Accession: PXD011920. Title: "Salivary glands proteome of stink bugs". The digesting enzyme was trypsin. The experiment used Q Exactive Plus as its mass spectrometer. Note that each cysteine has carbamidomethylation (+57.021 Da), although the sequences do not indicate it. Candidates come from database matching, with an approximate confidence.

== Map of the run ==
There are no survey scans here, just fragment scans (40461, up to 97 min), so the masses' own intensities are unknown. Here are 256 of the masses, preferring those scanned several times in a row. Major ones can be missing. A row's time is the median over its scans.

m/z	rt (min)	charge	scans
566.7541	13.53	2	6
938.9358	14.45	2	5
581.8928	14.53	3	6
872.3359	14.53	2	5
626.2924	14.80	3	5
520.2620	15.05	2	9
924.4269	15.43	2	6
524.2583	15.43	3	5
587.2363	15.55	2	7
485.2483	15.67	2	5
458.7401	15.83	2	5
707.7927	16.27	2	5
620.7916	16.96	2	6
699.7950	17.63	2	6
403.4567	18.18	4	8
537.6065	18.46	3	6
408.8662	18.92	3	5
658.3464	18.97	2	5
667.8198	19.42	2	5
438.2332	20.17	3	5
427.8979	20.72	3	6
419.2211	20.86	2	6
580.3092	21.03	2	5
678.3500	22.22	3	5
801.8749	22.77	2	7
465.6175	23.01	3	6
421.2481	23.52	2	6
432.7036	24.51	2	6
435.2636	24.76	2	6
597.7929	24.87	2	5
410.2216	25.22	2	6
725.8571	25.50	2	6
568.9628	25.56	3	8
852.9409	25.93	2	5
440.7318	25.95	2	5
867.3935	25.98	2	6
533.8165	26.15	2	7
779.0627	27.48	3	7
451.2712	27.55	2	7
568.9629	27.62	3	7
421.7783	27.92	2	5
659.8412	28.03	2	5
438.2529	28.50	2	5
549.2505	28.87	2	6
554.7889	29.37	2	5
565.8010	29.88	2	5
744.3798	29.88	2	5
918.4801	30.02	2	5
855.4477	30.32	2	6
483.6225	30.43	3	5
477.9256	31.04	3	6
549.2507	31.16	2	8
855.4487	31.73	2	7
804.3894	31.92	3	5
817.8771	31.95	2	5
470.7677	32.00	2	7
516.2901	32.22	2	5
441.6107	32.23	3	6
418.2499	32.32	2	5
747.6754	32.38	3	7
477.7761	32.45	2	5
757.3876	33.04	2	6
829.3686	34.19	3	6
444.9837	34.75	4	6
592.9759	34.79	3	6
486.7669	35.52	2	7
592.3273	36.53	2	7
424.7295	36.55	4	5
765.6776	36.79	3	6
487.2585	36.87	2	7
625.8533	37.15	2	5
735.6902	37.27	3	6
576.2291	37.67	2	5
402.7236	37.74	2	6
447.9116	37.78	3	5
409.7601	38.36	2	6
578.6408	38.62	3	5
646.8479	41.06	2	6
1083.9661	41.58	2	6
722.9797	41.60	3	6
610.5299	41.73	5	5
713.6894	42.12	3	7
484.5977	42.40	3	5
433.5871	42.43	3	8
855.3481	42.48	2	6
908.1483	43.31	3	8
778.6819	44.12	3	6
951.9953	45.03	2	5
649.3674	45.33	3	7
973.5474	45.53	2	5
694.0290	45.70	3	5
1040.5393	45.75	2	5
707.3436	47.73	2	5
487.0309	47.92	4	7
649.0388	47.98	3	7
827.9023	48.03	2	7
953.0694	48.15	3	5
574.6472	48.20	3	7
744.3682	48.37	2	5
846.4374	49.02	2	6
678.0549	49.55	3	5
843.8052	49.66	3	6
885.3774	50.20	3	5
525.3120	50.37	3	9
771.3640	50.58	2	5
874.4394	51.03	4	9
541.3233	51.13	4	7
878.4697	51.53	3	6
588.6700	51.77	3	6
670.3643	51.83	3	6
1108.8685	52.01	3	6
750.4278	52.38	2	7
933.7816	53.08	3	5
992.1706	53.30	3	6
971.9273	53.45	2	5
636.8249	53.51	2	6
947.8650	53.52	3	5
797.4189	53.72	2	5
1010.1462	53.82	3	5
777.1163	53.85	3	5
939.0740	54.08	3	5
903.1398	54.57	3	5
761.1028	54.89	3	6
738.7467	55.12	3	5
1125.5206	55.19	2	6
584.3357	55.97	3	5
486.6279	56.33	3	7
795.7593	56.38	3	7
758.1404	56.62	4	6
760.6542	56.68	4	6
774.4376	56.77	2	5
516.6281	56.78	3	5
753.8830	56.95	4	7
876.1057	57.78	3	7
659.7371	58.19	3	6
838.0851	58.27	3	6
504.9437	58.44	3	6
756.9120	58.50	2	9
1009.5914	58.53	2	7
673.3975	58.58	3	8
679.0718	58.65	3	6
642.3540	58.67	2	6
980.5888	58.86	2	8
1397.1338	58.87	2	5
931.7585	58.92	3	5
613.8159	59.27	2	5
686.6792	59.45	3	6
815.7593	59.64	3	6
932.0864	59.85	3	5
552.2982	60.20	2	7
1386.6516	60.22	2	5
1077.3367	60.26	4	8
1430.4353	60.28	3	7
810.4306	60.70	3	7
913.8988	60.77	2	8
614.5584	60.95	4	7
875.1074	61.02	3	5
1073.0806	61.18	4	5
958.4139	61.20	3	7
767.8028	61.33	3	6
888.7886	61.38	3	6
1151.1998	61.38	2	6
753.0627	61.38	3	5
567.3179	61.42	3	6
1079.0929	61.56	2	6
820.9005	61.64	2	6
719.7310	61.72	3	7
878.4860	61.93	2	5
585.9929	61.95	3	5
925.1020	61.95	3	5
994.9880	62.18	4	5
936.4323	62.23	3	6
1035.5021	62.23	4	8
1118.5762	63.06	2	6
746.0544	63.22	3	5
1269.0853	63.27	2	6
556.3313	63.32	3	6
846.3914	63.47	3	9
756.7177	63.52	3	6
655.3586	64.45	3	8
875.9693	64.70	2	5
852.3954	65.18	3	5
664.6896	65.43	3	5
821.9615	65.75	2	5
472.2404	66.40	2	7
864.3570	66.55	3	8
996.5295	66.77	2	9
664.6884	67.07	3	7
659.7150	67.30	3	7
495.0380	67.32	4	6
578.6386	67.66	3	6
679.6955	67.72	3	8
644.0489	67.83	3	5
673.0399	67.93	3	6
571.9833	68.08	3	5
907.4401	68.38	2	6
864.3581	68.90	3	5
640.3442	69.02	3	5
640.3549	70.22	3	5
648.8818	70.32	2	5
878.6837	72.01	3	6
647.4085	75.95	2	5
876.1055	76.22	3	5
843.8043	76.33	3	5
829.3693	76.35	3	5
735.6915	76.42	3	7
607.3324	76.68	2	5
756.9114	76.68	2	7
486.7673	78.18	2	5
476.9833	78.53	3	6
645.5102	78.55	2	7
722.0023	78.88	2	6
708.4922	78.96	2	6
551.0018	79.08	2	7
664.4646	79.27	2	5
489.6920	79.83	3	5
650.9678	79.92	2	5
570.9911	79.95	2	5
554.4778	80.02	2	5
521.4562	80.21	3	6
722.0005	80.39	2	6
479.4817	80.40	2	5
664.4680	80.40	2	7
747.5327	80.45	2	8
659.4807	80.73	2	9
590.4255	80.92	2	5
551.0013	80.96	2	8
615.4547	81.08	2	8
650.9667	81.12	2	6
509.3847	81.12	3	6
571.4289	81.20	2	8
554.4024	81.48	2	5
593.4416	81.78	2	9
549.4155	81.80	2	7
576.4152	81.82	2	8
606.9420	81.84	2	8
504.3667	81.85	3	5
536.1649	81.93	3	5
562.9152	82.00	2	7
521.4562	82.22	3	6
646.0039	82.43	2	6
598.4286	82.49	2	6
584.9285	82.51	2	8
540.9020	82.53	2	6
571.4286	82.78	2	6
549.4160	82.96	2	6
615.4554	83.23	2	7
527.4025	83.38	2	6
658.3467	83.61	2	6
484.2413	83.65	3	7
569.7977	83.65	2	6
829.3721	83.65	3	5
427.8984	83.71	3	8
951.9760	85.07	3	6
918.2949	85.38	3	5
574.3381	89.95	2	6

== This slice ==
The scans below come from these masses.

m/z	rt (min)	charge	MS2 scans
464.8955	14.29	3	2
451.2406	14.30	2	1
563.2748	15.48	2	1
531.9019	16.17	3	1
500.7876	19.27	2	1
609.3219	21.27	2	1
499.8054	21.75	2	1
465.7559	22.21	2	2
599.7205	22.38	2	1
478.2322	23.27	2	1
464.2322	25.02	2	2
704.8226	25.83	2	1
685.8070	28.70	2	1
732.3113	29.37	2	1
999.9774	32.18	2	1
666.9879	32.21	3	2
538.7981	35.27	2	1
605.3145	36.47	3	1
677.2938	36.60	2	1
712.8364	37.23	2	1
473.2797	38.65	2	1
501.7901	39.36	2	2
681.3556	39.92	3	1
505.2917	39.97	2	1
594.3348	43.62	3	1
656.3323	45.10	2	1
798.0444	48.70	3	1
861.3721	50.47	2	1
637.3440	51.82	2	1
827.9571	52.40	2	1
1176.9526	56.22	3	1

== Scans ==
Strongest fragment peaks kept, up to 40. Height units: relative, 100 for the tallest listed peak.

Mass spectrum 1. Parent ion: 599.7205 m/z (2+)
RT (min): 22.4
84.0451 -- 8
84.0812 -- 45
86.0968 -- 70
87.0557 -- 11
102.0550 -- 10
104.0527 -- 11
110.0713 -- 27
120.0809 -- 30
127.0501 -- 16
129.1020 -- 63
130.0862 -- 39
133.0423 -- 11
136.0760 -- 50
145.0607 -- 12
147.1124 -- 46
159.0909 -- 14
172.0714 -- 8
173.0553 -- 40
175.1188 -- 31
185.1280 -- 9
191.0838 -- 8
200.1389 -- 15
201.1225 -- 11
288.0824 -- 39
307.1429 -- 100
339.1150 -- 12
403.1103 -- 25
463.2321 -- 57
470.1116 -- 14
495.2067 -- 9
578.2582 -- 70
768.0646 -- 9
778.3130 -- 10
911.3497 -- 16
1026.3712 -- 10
Top candidate: unknown

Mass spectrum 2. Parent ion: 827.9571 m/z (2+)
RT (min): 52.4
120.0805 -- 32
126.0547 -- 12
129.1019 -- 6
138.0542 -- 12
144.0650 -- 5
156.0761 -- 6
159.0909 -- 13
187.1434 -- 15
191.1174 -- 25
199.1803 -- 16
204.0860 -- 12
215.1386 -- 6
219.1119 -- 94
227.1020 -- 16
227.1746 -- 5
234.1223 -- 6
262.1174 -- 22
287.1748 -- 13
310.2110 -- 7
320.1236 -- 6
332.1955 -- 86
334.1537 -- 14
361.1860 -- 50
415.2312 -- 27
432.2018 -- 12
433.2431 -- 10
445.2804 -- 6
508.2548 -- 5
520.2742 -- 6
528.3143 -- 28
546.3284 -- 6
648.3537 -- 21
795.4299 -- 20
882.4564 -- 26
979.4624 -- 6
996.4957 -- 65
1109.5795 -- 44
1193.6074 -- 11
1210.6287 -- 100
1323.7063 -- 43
Top candidate: AFIITINSFGTELTK
Estimated confidence: 99%
Matched peaks: 1210.6287: y(11) | 219.1119: b(2) | 332.1955: b(3) | 996.4957: y(9) | 1109.5795: y(10) | 1323.7063: y(12) | 120.0805: Imm-F | 528.3143: b(5)-18 | 882.4564: y(8) | 191.1174: a(2) | 648.3537: y(6) | 795.4299: y(7) | 199.1803: II-28 internal | 187.1434: IT-28 internal | 1193.6074: y(11)-17 | 129.1019: y(1)-18 | 215.1386: IT internal | 546.3284: b(5) | 979.4624: y(9)-17 | 445.2804: b(4) | 227.1746: II internal

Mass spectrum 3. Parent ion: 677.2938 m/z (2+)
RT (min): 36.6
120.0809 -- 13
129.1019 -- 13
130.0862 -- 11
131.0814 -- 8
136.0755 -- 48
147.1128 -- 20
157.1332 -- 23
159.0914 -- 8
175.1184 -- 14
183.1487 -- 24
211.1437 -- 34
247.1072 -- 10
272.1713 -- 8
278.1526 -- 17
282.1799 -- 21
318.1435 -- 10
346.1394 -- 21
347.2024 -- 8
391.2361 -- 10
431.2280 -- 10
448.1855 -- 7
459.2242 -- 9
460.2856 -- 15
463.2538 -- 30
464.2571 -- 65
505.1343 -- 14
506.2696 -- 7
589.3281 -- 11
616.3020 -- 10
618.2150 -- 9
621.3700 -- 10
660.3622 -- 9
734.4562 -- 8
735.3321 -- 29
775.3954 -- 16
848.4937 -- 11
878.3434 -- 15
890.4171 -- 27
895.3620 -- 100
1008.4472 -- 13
Top candidate: (pyro)-QYAICNDDLMK
Estimated confidence: 99%
Matched peaks: 895.3620: y(7) | 136.0755: Imm-Y | 735.3321: y(6) | 346.1394: b(3) | 147.1128: y(1) | 278.1526: y(2) | 878.3434: y(7)-17 | 505.1343: CNDD internal | 129.1019: y(1)-18 | 1008.4472: y(8) | 130.0862: y(1)-17 | 431.2280: a(4) | 391.2361: y(3) | 247.1072: a(2) | 318.1435: a(3) | 459.2242: b(4) | 448.1855: y(7)^2+

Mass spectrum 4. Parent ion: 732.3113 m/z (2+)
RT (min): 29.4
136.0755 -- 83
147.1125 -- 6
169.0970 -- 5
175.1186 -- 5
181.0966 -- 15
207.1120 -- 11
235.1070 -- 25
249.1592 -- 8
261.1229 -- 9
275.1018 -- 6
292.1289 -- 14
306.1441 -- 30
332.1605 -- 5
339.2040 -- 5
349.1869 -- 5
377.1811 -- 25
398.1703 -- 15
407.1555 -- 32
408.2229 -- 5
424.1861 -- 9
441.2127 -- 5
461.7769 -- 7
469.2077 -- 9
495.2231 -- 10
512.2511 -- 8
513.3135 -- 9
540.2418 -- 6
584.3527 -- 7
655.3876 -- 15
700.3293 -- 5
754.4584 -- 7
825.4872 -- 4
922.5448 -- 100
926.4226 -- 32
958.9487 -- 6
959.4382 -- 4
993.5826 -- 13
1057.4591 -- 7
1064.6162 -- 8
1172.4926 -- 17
Top candidate: YQDMPEYENFK
Estimated confidence: 99%
Matched peaks: 136.0755: Imm-Y | 407.1555: b(3) | 926.4226: y(7) | 1172.4926: y(9) | 292.1289: b(2) | 1057.4591: y(8) | 147.1125: y(1) | 275.1018: b(2)-17 | 700.3293: y(5) | 408.2229: y(3)
Another precursor seems to contribute: YAYAAPAVAAPVAAR/2 at m/z 731.40, with 175.1186: y(1) | 235.1070: b(2) | 398.1703: b(3) | 469.2077: b(4) | 513.3135: y(5) | 540.2418: b(5) | 584.3527: y(6) | 655.3876: y(7) | 754.4584: y(8) | 825.4872: y(9) | 922.5448: y(10) | 993.5826: y(11) | 1064.6162: y(12)

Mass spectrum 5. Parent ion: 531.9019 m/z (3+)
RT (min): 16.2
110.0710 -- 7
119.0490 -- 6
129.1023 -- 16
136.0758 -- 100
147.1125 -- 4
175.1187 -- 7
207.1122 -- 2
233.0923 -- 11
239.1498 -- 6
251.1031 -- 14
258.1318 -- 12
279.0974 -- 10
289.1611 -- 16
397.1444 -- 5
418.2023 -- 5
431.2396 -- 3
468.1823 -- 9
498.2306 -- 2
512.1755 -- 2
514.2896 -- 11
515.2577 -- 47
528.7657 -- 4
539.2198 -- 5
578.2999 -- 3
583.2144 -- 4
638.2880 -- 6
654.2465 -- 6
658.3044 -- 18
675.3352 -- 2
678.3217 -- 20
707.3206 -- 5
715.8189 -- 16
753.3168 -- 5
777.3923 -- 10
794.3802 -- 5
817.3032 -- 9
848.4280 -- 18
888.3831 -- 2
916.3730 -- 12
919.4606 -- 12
Top candidate: YDSGDHAAVYPENR
Estimated confidence: 99%
Matched peaks: 136.0758: Imm-Y | 515.2577: y(4) | 678.3217: y(5) | 848.4280: y(7) | 658.3044: y(12)^2+ | 289.1611: y(2) | 715.8189: y(13)^2+ | 251.1031: a(2) | 919.4606: y(8) | 916.3730: b(9) | 258.1318: y(4)^2+ | 777.3923: y(6) | 279.0974: b(2) | 817.3032: b(8) | 175.1187: y(1) | 110.0710: Imm-H | 418.2023: y(3) | 397.1444: SGDH internal | 528.7657: y(9)^2+ | 888.3831: a(9) | 498.2306: y(4)-17

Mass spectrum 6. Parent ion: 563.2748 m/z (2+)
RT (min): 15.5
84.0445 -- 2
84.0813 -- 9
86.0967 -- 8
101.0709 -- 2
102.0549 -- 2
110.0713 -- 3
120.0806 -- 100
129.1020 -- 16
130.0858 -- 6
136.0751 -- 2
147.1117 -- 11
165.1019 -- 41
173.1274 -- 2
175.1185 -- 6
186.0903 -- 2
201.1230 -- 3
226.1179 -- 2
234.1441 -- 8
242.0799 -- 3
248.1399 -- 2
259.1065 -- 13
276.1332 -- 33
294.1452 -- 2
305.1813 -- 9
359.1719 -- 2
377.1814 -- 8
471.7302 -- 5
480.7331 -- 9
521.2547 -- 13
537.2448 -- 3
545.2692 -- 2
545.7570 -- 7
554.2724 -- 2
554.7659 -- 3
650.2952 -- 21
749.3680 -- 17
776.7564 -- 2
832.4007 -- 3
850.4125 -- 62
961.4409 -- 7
Top candidate: FQTVESEASK
Estimated confidence: 99%
Matched peaks: 120.0806: Imm-F | 850.4125: y(8) | 276.1332: b(2) | 650.2952: y(6) | 749.3680: y(7) | 129.1020: y(1)-18 | 521.2547: y(5) | 259.1065: b(2)-17 | 147.1117: y(1) | 84.0813: Imm-K-17 | 305.1813: y(3) | 480.7331: y(9)-18^2+ | 234.1441: y(2) | 377.1814: b(3) | 130.0858: y(1)-17 | 201.1230: TV internal | 832.4007: y(8)-18 | 554.2724: precursor-18^2+ | 359.1719: b(3)-18 | 248.1399: a(2) | 102.0549: Imm-E | 173.1274: TV-28 internal | 84.0445: Imm-E-18 | 101.0709: Imm-Q

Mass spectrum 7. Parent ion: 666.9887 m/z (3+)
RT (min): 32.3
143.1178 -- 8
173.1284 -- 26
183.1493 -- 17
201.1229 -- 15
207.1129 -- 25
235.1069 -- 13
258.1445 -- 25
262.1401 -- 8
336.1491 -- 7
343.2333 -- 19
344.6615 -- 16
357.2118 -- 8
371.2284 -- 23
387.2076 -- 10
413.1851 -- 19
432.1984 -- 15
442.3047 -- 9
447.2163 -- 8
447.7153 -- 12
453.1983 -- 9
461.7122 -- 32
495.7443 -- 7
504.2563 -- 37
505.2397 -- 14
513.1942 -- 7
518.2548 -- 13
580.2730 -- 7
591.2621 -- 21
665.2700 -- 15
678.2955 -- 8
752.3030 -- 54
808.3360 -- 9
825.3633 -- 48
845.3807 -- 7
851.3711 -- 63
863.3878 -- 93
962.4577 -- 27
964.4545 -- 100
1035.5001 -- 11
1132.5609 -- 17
Top candidate: FSPNHQNPIIVSCGWDK
Estimated confidence: 99%
Matched peaks: 964.4545: y(8) | 851.3711: y(7) | 752.3030: y(6) | 825.3633: b(7) | 461.7122: b(8)^2+ | 207.1129: a(2) | 591.2621: PNHQN internal | 413.1851: b(7)^2+ | 665.2700: y(5) | 505.2397: y(4) | 235.1069: b(2) | 518.2548: b(9)^2+ | 1035.5001: b(9) | 808.3360: b(7)-17 | 453.1983: b(8)-17^2+ | 262.1401: y(2)

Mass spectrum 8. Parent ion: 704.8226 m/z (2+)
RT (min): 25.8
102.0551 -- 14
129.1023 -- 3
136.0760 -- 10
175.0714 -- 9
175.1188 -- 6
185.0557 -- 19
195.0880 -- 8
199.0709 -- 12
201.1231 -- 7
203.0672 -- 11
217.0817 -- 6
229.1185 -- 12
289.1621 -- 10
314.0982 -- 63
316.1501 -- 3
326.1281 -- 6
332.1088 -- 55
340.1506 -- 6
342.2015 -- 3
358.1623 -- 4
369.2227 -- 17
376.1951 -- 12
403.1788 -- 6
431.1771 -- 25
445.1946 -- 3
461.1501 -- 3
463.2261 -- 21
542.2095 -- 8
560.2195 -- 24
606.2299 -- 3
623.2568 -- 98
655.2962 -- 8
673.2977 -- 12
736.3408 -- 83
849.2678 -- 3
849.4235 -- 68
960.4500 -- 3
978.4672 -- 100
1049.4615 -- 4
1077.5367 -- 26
Top candidate: unknown

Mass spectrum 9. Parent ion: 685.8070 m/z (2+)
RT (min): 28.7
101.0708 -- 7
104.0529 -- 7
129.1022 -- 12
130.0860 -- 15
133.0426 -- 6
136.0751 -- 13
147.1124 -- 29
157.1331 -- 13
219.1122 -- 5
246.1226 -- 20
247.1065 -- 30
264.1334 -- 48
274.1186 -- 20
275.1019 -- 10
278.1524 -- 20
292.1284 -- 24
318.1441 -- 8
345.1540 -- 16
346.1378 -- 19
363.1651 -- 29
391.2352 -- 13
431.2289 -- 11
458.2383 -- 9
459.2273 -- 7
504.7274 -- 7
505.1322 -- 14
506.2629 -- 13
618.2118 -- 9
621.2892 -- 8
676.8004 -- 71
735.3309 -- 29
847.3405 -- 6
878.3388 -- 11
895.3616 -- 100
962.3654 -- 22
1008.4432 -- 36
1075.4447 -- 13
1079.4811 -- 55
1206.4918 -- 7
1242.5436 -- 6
Against scan 3, this peptide measures about 17.03 Da heavier. Shared peaks include scan 3's y(1), y(2), y(3), y(6), y(7) and y(8). Shifted by that mass: scan 3's b(3) to 363.1651.
Top candidate: QYAICNDDLMK
Estimated confidence: 99%
Matched peaks: 895.3616: y(7) | 676.8004: precursor-18^2+ | 1079.4811: y(9) | 264.1334: a(2) | 1008.4432: y(8) | 735.3309: y(6) | 363.1651: b(3) | 147.1124: y(1) | 292.1284: b(2) | 962.3654: b(8)-18 | 274.1186: b(2)-18 | 278.1524: y(2) | 346.1378: b(3)-17 | 345.1540: b(3)-18 | 130.0860: y(1)-17 | 505.1322: CNDD internal | 506.2629: y(4) | 136.0751: Imm-Y | 1075.4447: b(9)-18 | 391.2352: y(3) | 129.1022: y(1)-18 | 878.3388: y(7)-17 | 275.1019: b(2)-17 | 458.2383: b(4)-18 | 621.2892: y(5) | 104.0529: Imm-M | 1206.4918: b(10)-18 | 101.0708: a(1) | 504.7274: y(8)^2+ | 459.2273: b(4)-17 | 847.3405: b(7)-18 | 1242.5436: y(10) | 133.0426: Imm-C(cam)

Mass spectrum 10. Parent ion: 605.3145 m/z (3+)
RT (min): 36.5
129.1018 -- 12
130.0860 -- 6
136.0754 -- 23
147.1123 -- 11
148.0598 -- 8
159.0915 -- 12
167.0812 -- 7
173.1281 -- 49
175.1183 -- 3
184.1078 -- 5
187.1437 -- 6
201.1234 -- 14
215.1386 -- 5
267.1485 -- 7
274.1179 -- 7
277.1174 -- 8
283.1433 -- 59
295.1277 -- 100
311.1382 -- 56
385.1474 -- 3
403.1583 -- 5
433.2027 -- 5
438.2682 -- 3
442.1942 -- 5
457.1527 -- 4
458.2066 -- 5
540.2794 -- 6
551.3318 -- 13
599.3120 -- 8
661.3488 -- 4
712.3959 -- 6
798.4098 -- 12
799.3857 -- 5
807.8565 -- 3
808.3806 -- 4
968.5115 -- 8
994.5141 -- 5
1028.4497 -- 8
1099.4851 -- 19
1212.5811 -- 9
Top candidate: QMMTILQGIHQDTGIK
Estimated confidence: 90%
Matched peaks: 201.1234: y(4)-17^2+ | 798.4098: y(7) | 129.1018: y(1)-18 | 147.1123: y(1) | 599.3120: precursor-18^3+ | 968.5115: y(9) | 267.1485: y(5)^2+ | 540.2794: y(10)-17^2+ | 130.0860: y(1)-17 | 712.3959: y(13)^2+ | 661.3488: y(6)

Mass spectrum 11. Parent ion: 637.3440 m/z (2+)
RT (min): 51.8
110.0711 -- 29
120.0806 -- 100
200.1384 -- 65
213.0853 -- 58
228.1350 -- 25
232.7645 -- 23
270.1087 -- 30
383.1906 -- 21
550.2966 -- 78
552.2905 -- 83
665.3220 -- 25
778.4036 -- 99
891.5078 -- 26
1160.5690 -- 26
Top candidate: LGPDIIDFVER
Estimated confidence: 95%
Matched peaks: 120.0806: Imm-F | 778.4036: y(6) | 552.2905: y(9)^2+ | 550.2966: y(4) | 213.0853: PD internal | 270.1087: GPD internal | 665.3220: y(5) | 383.1906: b(4)

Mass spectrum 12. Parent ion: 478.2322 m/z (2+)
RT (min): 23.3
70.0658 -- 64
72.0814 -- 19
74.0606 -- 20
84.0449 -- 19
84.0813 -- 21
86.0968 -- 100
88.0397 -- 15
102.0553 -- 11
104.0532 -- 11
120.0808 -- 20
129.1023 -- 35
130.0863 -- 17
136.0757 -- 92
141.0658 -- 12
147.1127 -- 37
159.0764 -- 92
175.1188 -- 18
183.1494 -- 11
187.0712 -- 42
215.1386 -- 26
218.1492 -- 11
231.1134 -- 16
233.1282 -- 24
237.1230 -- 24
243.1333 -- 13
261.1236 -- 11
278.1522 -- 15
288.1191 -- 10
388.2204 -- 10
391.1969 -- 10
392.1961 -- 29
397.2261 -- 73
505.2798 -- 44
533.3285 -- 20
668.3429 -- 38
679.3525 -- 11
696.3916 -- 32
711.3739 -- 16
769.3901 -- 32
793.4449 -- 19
Top candidate: DATYLNMK
Estimated confidence: 95%
Matched peaks: 86.0968: Imm-L/I | 159.0764: a(2) | 136.0757: Imm-Y | 505.2798: y(4) | 187.0712: b(2) | 668.3429: y(5) | 147.1127: y(1) | 129.1023: y(1)-18 | 769.3901: y(6) | 392.1961: y(3) | 84.0813: Imm-K-17 | 74.0606: Imm-T | 130.0863: y(1)-17 | 88.0397: a(1) | 278.1522: y(2) | 104.0532: Imm-M | 261.1236: y(2)-17 | 288.1191: b(3) | 391.1969: YLN internal

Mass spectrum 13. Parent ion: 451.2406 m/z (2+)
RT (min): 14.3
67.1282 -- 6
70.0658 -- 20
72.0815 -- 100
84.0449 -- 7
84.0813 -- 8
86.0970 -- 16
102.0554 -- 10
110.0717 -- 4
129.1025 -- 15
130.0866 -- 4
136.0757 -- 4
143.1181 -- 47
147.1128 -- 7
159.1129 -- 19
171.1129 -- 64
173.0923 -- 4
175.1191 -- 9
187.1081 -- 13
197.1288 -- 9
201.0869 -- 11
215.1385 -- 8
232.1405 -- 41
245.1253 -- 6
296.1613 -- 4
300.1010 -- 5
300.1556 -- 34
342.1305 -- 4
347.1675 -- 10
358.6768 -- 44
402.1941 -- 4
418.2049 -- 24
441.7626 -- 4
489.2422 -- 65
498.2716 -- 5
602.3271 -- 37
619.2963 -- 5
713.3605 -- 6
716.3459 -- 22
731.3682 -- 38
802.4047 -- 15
Top candidate: VAEIAADGR
Estimated confidence: 99%
Matched peaks: 72.0815: Imm-V | 489.2422: y(5) | 171.1129: b(2) | 143.1181: a(2) | 232.1405: y(2) | 731.3682: y(7) | 602.3271: y(6) | 300.1556: b(3) | 418.2049: y(4) | 86.0970: Imm-L/I | 802.4047: y(8) | 201.0869: AE internal | 347.1675: y(3) | 102.0554: Imm-E | 175.1191: y(1) | 84.0449: Imm-E-18 | 245.1253: y(5)^2+ | 713.3605: y(7)-18 | 173.0923: AE-28 internal

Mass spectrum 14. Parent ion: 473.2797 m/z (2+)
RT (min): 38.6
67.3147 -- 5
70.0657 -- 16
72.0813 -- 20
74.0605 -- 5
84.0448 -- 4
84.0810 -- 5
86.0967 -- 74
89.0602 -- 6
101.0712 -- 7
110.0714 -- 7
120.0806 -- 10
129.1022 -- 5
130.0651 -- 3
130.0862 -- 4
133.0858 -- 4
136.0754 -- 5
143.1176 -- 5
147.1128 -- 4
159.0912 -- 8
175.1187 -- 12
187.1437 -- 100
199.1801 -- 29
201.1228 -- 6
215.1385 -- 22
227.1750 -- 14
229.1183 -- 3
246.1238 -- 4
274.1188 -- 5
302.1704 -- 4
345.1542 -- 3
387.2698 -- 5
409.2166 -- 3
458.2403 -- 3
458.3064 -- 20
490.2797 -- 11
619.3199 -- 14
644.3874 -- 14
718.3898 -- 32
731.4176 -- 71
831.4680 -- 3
Top candidate: TLSWALVR
Estimated confidence: 98%
Matched peaks: 187.1437: a(2) | 86.0967: Imm-L/I | 731.4176: y(6) | 215.1385: b(2) | 458.3064: y(4) | 72.0813: Imm-V | 644.3874: y(5) | 175.1187: y(1) | 159.0912: Imm-W | 201.1228: LS internal | 387.2698: y(3) | 74.0605: a(1) | 274.1188: SW internal | 246.1238: SW-28 internal | 302.1704: b(3) | 345.1542: SWA internal | 458.2403: LSWA internal

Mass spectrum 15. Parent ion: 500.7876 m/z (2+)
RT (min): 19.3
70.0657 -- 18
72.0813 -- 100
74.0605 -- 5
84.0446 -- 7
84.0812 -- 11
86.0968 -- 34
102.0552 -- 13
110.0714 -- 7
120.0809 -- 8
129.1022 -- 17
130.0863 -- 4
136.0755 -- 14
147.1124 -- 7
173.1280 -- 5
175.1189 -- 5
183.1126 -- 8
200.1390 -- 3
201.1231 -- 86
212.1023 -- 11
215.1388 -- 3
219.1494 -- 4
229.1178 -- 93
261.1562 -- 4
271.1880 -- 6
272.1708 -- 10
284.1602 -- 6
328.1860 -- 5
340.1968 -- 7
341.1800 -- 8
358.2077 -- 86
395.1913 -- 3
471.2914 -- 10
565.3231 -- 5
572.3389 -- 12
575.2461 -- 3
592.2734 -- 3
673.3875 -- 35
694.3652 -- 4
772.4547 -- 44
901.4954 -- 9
Top candidate: VEVTTLPNK
Estimated confidence: 99%
Matched peaks: 72.0813: Imm-V | 229.1178: b(2) | 201.1231: a(2) | 358.2077: y(3) | 772.4547: y(7) | 673.3875: y(6) | 86.0968: Imm-L/I | 70.0657: Imm-P | 129.1022: y(1)-18 | 102.0552: Imm-E | 572.3389: y(5) | 84.0812: Imm-K-17 | 212.1023: PN internal | 471.2914: y(4) | 901.4954: y(8) | 341.1800: y(3)-17 | 147.1124: y(1) | 84.0446: Imm-E-18 | 340.1968: y(3)-18 | 74.0605: Imm-T | 328.1860: b(3) | 261.1562: y(2) | 130.0863: y(1)-17 | 215.1388: TL internal

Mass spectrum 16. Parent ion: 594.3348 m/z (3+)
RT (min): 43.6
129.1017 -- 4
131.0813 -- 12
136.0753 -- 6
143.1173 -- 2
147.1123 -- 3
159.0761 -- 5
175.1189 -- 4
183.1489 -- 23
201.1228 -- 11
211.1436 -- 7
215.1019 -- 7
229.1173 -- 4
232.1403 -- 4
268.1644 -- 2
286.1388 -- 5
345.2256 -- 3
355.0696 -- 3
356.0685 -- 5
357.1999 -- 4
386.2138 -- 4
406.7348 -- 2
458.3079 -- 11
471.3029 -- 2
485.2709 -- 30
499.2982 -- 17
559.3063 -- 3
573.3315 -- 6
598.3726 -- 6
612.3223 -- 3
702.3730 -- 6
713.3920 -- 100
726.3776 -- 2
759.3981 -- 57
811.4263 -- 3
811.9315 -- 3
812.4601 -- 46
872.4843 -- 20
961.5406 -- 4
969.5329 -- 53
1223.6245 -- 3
Top candidate: RTGAIVDVPIGEDLLGR
Estimated confidence: 99%
Matched peaks: 713.3920: b(7) | 759.3981: y(7) | 969.5329: y(9) | 812.4601: b(8) | 485.2709: y(9)^2+ | 183.1489: PI-28 internal | 872.4843: y(8) | 499.2982: b(5) | 131.0813: TG-28 internal | 458.3079: y(4) | 201.1228: DL-28 internal | 211.1436: PI internal | 215.1019: VD internal | 702.3730: y(6) | 573.3315: y(5) | 159.0761: TG internal | 232.1403: y(2) | 357.1999: b(7)^2+ | 229.1173: DL internal | 386.2138: b(4) | 175.1189: y(1) | 345.2256: y(3) | 268.1644: PIG internal | 406.7348: b(8)^2+ | 471.3029: a(5)

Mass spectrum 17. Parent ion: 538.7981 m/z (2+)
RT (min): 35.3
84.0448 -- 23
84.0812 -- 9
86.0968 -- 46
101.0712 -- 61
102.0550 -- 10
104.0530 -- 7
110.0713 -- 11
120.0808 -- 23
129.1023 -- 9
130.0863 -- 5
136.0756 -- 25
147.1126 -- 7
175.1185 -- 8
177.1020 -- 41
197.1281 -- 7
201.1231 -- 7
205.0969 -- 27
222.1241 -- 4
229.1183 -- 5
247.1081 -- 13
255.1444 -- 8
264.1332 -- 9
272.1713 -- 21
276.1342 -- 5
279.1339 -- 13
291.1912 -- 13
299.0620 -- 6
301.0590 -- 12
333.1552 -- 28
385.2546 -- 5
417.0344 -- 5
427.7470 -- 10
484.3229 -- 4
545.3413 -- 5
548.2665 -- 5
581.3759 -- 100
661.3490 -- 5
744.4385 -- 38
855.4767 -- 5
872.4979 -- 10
Top candidate: GFQYPVIPR
Estimated confidence: 99%
Matched peaks: 581.3759: y(5) | 101.0712: Imm-Q | 86.0968: Imm-L/I | 177.1020: a(2) | 744.4385: y(6) | 333.1552: b(3) | 205.0969: b(2) | 136.0756: Imm-Y | 84.0448: Imm-Q-17 | 120.0808: Imm-F | 272.1713: y(2) | 291.1912: y(5)^2+ | 872.4979: y(7) | 175.1185: y(1) | 255.1444: y(2)-17 | 197.1281: PV internal | 855.4767: y(7)-17 | 385.2546: y(3) | 276.1342: FQ internal | 484.3229: y(4)

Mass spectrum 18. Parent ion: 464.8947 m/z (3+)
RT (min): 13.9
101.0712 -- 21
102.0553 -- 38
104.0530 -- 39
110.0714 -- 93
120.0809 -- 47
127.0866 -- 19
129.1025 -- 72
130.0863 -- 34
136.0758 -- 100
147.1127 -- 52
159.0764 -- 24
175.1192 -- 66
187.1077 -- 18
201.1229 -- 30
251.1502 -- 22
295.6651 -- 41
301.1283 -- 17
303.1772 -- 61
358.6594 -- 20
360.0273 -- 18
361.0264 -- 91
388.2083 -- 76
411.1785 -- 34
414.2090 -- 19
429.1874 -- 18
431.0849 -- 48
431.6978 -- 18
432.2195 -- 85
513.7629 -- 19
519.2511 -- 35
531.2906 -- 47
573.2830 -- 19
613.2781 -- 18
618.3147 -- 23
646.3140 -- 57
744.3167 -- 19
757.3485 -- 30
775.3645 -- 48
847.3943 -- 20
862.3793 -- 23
Top candidate: IHHMVEDVEQR
Estimated confidence: 99%
Matched peaks: 110.0714: Imm-H | 432.2195: y(3) | 388.2083: b(3) | 175.1192: y(1) | 303.1772: y(2) | 646.3140: y(5) | 775.3645: y(6) | 531.2906: y(4) | 104.0530: Imm-M | 102.0553: Imm-E | 519.2511: b(4) | 757.3485: y(6)-18 | 618.3147: b(5) | 862.3793: b(7) | 251.1502: b(2) | 101.0712: Imm-Q | 414.2090: y(3)-18 | 431.6978: b(7)^2+

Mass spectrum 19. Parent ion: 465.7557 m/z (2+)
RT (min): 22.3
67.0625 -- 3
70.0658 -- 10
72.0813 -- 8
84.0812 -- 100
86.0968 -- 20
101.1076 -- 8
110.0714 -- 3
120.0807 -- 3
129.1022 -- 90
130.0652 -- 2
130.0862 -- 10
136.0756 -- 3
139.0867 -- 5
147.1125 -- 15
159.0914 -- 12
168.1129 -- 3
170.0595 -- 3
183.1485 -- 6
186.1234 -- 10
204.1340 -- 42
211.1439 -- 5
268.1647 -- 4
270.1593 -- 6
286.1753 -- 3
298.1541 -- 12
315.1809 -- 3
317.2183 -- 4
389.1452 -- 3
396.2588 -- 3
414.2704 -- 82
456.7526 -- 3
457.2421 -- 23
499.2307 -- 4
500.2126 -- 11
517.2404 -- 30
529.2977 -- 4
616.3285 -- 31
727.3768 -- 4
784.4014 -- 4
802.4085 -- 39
Top candidate: KWSDPLGK
Estimated confidence: 99%
Matched peaks: 84.0812: Imm-K-17 | 129.1022: y(1)-18 | 414.2704: y(4) | 204.1340: y(2) | 802.4085: y(7) | 616.3285: y(6) | 517.2404: b(4) | 457.2421: precursor-17^2+ | 86.0968: Imm-L/I | 147.1125: y(1) | 298.1541: b(2)-17 | 159.0914: Imm-W | 500.2126: b(4)-17 | 70.0658: Imm-P | 186.1234: y(2)-18 | 130.0862: y(1)-17 | 101.1076: a(1) | 183.1485: PL-28 internal | 211.1439: PL internal | 317.2183: y(3) | 529.2977: y(5) | 784.4014: b(7) | 499.2307: b(4)-18 | 268.1647: PLG internal | 727.3768: b(6) | 389.1452: WSD internal | 396.2588: y(4)-18 | 315.1809: b(2) | 456.7526: precursor-18^2+

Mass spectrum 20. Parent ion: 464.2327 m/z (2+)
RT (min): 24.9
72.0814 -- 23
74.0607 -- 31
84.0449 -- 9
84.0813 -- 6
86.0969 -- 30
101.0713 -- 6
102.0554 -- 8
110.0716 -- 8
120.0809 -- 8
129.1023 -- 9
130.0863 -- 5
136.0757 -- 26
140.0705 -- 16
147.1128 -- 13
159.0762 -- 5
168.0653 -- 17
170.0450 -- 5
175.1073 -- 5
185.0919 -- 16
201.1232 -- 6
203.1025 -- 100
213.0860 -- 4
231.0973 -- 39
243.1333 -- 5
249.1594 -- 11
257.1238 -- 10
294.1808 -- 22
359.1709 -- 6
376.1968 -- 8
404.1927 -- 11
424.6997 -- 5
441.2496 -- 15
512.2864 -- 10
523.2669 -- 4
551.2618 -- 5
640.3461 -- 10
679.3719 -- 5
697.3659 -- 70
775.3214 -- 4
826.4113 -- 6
Top candidate: TEGAGAFFK
Estimated confidence: 99%
Matched peaks: 203.1025: a(2) | 697.3659: y(7) | 231.0973: b(2) | 74.0607: a(1) | 294.1808: y(2) | 441.2496: y(3) | 147.1128: y(1) | 640.3461: y(6) | 512.2864: y(4) | 257.1238: GAGA internal | 84.0449: Imm-E-18 | 129.1023: y(1)-18 | 120.0809: Imm-F | 102.0554: Imm-E | 84.0813: Imm-K-17 | 826.4113: y(8) | 130.0863: y(1)-17 | 213.0860: b(2)-18

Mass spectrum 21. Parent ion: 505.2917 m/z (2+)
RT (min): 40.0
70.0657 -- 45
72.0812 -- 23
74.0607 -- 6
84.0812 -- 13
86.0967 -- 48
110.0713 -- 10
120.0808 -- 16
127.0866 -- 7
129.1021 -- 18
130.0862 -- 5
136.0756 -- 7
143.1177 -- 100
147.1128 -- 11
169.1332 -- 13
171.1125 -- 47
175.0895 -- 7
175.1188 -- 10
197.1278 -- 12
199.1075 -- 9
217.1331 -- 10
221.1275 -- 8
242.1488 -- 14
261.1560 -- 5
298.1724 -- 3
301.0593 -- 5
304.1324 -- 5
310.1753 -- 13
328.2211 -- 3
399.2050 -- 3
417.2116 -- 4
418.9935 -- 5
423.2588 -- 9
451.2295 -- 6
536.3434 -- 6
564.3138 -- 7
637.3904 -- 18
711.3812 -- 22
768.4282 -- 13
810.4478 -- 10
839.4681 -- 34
Top candidate: GLAMTLLYK
Estimated confidence: 99%
Matched peaks: 143.1177: a(2) | 86.0967: Imm-L/I | 171.1125: b(2) | 839.4681: y(7) | 129.1021: y(1)-18 | 637.3904: y(5) | 242.1488: b(3) | 310.1753: y(2) | 84.0812: Imm-K-17 | 768.4282: y(6) | 147.1128: y(1) | 423.2588: y(3) | 136.0756: Imm-Y | 536.3434: y(4) | 74.0607: Imm-T | 304.1324: AMT internal | 130.0862: y(1)-17 | 328.2211: TLL internal

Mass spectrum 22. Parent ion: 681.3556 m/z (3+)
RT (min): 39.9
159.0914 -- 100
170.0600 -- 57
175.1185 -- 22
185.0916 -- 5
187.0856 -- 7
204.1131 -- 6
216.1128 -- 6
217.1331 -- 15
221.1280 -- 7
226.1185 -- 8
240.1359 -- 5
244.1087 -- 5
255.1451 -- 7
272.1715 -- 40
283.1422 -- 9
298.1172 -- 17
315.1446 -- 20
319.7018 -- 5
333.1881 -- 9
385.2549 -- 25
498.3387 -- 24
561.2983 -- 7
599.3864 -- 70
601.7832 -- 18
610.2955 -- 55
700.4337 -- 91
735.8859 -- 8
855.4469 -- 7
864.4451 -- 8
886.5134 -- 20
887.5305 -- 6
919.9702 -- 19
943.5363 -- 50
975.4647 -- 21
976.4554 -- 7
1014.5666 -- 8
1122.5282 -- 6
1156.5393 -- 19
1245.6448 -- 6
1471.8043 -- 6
Top candidate: WQEKPQGSSAGWTTLLPR
Estimated confidence: 99%
Matched peaks: 159.0914: Imm-W | 700.4337: y(6) | 599.3864: y(5) | 943.5363: y(8) | 272.1715: y(2) | 385.2549: y(3) | 498.3387: y(4) | 175.1185: y(1) | 886.5134: y(7) | 315.1446: b(2) | 1156.5393: b(11) | 919.9702: y(17)-17^2+ | 298.1172: b(2)-17 | 735.8859: y(14)^2+ | 1014.5666: y(9) | 226.1185: PQ internal | 855.4469: y(16)-18^2+ | 255.1451: y(2)-17 | 216.1128: GW-28 internal | 1245.6448: y(12) | 244.1087: GW internal

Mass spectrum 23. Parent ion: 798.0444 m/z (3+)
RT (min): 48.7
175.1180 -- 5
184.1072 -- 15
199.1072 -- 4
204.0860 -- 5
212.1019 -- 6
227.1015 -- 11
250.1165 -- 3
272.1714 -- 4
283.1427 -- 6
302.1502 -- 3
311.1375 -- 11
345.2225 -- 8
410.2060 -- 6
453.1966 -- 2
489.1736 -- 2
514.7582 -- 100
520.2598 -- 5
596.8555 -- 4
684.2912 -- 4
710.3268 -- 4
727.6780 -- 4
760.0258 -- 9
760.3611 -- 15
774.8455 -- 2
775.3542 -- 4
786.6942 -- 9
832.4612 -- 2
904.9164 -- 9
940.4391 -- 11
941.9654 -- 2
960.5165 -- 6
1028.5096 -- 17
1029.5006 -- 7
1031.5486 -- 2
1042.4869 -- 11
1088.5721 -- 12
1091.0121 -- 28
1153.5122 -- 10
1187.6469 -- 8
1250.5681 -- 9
Top candidate: NPPGFAFIEFEDPRDAEDAVR
Estimated confidence: 99%
Matched peaks: 514.7582: y(9)^2+ | 1091.0121: y(19)^2+ | 1028.5096: y(9) | 760.3611: y(20)^3+ iso1 | 184.1072: a(2) | 1042.4869: y(18)^2+ | 940.4391: y(16)^2+ | 904.9164: y(15)^2+ | 760.0258: y(20)^3+ | 345.2225: y(3) | 212.1019: b(2) | 175.1180: y(1) | 684.2912: PRDAED internal | 727.6780: y(19)^3+ | 775.3542: y(7) | 710.3268: y(12)^2+ | 302.1502: PGF internal | 774.8455: y(13)^2+

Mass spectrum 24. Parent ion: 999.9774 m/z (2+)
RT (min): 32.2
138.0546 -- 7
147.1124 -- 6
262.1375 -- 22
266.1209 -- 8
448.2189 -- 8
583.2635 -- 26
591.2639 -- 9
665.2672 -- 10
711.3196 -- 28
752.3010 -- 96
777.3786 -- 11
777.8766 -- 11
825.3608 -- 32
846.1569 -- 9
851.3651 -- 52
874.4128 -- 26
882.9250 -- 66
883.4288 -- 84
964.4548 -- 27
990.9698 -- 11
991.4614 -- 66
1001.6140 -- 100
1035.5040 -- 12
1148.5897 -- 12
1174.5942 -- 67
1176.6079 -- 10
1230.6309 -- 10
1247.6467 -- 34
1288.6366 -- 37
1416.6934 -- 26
The same neutral mass as scan 7, at another charge and at about the same time. Shared peaks include scan 7's b(7), b(9), y(2), y(5), y(6), y(7) and y(8).
Top candidate: FSPNHQNPIIVSCGWDK
Estimated confidence: 99%
Matched peaks: 752.3010: y(6) | 883.4288: y(15)^2+ iso1 | 1174.5942: y(10) | 882.9250: y(15)^2+ | 991.4614: precursor-17^2+ | 851.3651: y(7) | 1288.6366: y(11) | 1247.6467: b(11) | 825.3608: b(7) | 711.3196: b(6) | 964.4548: y(8) | 1416.6934: y(12) | 583.2635: b(5) | 874.4128: y(15)-17^2+ | 262.1375: y(2) | 1148.5897: b(10) | 1035.5040: b(9) | 990.9698: precursor-18^2+ | 777.8766: y(13)^2+ iso1 | 777.3786: y(13)^2+ | 1230.6309: b(11)-17 | 665.2672: y(5) | 591.2639: PNHQN internal | 448.2189: y(3) | 147.1124: y(1)

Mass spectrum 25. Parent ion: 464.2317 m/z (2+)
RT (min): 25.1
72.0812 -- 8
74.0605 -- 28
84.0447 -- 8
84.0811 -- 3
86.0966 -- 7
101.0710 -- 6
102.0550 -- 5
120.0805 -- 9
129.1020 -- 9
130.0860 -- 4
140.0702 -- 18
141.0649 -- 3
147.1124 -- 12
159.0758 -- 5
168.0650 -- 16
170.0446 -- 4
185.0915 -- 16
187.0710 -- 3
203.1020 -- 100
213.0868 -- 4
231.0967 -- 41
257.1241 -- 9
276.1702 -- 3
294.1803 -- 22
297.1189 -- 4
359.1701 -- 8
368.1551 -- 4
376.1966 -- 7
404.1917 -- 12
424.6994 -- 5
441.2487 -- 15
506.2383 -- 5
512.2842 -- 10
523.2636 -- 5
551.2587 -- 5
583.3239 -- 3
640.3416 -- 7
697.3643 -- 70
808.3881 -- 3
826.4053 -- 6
Same precursor as scan 20 and at about the same time. Recurring here: scan 20's b(2), y(1), y(2), y(3), y(4), y(6), y(7) and y(8).
Top candidate: TEGAGAFFK
Estimated confidence: 98%
Matched peaks: 203.1020: a(2) | 697.3643: y(7) | 231.0967: b(2) | 74.0605: a(1) | 294.1803: y(2) | 441.2487: y(3) | 147.1124: y(1) | 512.2842: y(4) | 257.1241: GAGA internal | 120.0805: Imm-F | 129.1020: y(1)-18 | 84.0447: Imm-E-18 | 640.3416: y(6) | 826.4053: y(8) | 102.0550: Imm-E | 159.0758: EG-28 internal | 213.0868: b(2)-18 | 130.0860: y(1)-17 | 84.0811: Imm-K-17 | 187.0710: EG internal | 808.3881: y(8)-18 | 276.1702: y(2)-18

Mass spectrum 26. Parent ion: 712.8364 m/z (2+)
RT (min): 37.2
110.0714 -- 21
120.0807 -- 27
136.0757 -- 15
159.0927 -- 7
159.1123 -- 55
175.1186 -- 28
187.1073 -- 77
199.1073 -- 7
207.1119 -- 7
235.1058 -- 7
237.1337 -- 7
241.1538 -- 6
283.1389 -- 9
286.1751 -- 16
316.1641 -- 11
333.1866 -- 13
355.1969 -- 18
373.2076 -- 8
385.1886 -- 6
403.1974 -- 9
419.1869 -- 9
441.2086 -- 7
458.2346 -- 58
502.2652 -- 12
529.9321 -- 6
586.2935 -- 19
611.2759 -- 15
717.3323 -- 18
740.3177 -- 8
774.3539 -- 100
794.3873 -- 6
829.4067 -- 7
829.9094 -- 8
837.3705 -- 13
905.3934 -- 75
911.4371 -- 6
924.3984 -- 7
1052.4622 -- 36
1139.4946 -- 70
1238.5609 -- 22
Top candidate: SVVSFMGMQPADR
Estimated confidence: 99%
Matched peaks: 774.3539: y(7) | 187.1073: b(2) | 905.3934: y(8) | 1139.4946: y(10) | 458.2346: y(4) | 159.1123: a(2) | 1052.4622: y(9) | 175.1186: y(1) | 120.0807: Imm-F | 1238.5609: y(11) | 586.2935: y(5) | 717.3323: y(6) | 355.1969: b(4)-18 | 286.1751: b(3) | 611.2759: y(11)-17^2+ | 502.2652: b(5)-18 | 373.2076: b(4) | 235.1058: SF internal | 441.2086: y(4)-17 | 207.1119: SF-28 internal

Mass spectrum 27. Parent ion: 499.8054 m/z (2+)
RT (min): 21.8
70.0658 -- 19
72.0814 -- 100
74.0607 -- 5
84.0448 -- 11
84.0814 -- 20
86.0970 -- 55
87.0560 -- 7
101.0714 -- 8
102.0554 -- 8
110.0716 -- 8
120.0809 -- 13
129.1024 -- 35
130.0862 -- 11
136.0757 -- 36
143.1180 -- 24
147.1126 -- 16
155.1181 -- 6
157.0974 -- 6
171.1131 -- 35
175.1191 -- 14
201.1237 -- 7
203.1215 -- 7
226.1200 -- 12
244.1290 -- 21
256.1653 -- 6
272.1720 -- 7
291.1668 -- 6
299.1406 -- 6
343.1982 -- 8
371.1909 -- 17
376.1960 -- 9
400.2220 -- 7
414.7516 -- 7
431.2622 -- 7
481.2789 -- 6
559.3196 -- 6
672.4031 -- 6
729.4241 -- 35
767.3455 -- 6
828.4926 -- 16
Top candidate: VAVGLQGVQK
Estimated confidence: 90%
Matched peaks: 72.0814: Imm-V | 86.0970: Imm-L/I | 129.1024: y(1)-18 | 171.1131: b(2) | 729.4241: y(7) | 143.1180: a(2) | 84.0814: Imm-K-17 | 147.1126: y(1) | 828.4926: y(8) | 130.0862: y(1)-17 | 84.0448: Imm-Q-17 | 101.0714: Imm-Q | 431.2622: y(4) | 414.7516: y(8)^2+ | 157.0974: VG internal | 559.3196: y(5) | 672.4031: y(6)

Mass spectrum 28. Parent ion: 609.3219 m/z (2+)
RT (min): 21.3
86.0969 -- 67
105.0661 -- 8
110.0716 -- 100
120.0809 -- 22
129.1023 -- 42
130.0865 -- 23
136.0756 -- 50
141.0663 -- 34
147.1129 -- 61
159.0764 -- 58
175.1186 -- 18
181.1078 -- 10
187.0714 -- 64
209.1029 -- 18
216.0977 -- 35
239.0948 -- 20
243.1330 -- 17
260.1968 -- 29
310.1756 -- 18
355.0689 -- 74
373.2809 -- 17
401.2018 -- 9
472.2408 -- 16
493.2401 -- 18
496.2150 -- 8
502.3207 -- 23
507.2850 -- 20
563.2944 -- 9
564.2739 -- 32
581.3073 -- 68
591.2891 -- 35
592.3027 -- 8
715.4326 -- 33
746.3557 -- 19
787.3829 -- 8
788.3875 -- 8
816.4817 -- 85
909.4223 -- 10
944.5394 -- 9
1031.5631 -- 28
Top candidate: GESQTNVEIIK
Estimated confidence: 99%
Matched peaks: 816.4817: y(7) | 86.0969: Imm-L/I | 187.0714: b(2) | 147.1129: y(1) | 159.0764: a(2) | 129.1023: y(1)-18 | 216.0977: SQ internal | 715.4326: y(6) | 260.1968: y(2) | 1031.5631: y(9) | 502.3207: y(4) | 130.0865: y(1)-17 | 507.2850: y(9)-18^2+ | 243.1330: EI internal | 373.2809: y(3) | 944.5394: y(8)

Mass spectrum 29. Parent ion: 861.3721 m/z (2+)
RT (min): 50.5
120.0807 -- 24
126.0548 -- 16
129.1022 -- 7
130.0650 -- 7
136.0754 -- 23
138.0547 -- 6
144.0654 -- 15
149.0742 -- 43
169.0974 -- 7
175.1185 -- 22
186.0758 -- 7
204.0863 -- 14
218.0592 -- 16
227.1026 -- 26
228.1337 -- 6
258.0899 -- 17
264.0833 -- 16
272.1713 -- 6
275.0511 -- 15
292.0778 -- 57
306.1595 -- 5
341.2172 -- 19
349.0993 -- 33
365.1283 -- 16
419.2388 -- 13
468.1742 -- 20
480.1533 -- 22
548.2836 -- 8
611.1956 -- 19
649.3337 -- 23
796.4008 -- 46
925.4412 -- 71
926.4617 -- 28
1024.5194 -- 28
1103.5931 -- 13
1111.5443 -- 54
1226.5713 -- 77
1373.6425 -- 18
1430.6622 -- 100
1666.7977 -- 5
Top candidate: MCGFDSVEFTELMR
Estimated confidence: 99%
Matched peaks: 1430.6622: y(12) | 1226.5713: y(10) | 925.4412: y(7) | 292.0778: b(2) | 1111.5443: y(9) | 796.4008: y(6) | 349.0993: b(3) | 1024.5194: y(8) | 120.0807: Imm-F | 649.3337: y(5) | 480.1533: CGFD internal | 175.1185: y(1) | 611.1956: b(5) | 1373.6425: y(11) | 264.0833: a(2) | 365.1283: CGF internal | 218.0592: CG internal | 419.2388: y(3) | 548.2836: y(4) | 306.1595: y(2)

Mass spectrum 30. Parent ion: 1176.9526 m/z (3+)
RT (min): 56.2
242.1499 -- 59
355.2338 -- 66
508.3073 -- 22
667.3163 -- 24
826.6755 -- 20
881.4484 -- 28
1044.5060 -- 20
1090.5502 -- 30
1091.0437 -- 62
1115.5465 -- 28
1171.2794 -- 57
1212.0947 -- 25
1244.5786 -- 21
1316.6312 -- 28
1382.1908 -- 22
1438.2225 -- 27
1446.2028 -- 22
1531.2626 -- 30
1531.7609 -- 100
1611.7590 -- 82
Top candidate: QILLGIQDLLNEPNIKDPAQAEAYTIYSQNR
Estimated confidence: 90%
Matched peaks: 1531.7609: y(27)^2+ iso1 | 1611.7590: y(14) | 355.2338: b(3) | 242.1499: b(2) | 1171.2794: precursor-17^3+ | 1531.2626: y(27)^2+ | 881.4484: y(7) | 1115.5465: y(9) | 667.3163: y(5) | 508.3073: b(5)-17 | 1382.1908: y(24)^2+ | 1446.2028: y(25)^2+ | 1244.5786: y(10) | 1044.5060: y(8)

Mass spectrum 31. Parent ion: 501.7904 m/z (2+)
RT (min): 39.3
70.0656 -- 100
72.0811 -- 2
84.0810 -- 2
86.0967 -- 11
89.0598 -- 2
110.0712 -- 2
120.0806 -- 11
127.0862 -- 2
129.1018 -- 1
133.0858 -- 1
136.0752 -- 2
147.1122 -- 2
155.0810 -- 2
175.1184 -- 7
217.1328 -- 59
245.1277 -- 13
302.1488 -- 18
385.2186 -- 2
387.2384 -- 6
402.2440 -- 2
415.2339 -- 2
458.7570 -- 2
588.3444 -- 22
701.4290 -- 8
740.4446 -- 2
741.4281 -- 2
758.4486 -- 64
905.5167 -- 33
Top candidate: PFGLSVNLR
Estimated confidence: 99%
Matched peaks: 70.0656: Imm-P | 758.4486: y(7) | 217.1328: a(2) | 905.5167: y(8) | 588.3444: y(5) | 302.1488: b(3) | 245.1277: b(2) | 86.0967: Imm-L/I | 120.0806: Imm-F | 701.4290: y(6) | 175.1184: y(1) | 387.2384: a(4) | 402.2440: y(3) | 72.0811: Imm-V | 385.2186: y(3)-17 | 740.4446: y(7)-18 | 741.4281: y(7)-17 | 415.2339: b(4)

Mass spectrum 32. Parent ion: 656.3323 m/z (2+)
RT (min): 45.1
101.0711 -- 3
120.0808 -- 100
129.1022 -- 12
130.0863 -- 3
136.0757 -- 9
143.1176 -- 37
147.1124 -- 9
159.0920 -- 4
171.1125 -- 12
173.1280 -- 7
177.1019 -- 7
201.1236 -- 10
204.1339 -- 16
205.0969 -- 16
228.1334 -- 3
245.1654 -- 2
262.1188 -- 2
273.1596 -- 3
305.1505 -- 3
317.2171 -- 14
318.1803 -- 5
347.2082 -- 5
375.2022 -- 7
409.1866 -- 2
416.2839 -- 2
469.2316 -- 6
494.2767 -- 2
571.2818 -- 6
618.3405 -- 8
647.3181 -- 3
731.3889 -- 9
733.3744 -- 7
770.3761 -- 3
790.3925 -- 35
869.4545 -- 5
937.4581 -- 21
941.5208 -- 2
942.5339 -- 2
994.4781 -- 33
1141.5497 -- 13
Top candidate: GIFGFGDSDVIGK
Estimated confidence: 99%
Matched peaks: 120.0808: Imm-F | 143.1176: a(2) | 790.3925: y(8) | 994.4781: y(10) | 937.4581: y(9) | 204.1339: y(2) | 205.0969: FG internal | 317.2171: y(3) | 1141.5497: y(11) | 129.1022: y(1)-18 | 171.1125: b(2) | 147.1124: y(1) | 618.3405: y(6) | 177.1019: FG-28 internal | 375.2022: b(4) | 733.3744: y(7) | 571.2818: y(11)^2+ | 469.2316: y(9)^2+ | 347.2082: a(4) | 318.1803: b(3) | 647.3181: precursor-18^2+ | 130.0863: y(1)-17 | 262.1188: GFG internal | 416.2839: y(4) | 409.1866: FGFG internal

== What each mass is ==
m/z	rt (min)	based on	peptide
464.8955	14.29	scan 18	IHHMVEDVEQR
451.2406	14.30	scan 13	VAEIAADGR
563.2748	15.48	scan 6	FQTVESEASK
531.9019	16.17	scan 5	YDSGDHAAVYPENR
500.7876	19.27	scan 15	VEVTTLPNK
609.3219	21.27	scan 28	GESQTNVEIIK
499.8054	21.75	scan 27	VAVGLQGVQK
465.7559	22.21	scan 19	KWSDPLGK
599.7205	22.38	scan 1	unlabelled
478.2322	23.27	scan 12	DATYLNMK
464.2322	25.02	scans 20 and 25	TEGAGAFFK
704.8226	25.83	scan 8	unlabelled
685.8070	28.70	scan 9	QYAICNDDLMK
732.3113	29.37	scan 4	YQDMPEYENFK
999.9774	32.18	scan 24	FSPNHQNPIIVSCGWDK
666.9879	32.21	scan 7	FSPNHQNPIIVSCGWDK
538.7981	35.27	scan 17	GFQYPVIPR
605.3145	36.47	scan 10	QMMTILQGIHQDTGIK
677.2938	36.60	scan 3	(pyro)-QYAICNDDLMK
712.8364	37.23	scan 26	SVVSFMGMQPADR
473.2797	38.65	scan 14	TLSWALVR
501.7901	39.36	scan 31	PFGLSVNLR
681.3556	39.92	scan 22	WQEKPQGSSAGWTTLLPR
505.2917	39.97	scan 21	GLAMTLLYK
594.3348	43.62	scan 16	RTGAIVDVPIGEDLLGR
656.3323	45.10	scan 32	GIFGFGDSDVIGK
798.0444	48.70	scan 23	NPPGFAFIEFEDPRDAEDAVR
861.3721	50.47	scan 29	MCGFDSVEFTELMR
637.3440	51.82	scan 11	LGPDIIDFVER
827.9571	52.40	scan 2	AFIITINSFGTELTK
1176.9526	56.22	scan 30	QILLGIQDLLNEPNIKDPAQAEAYTIYSQNR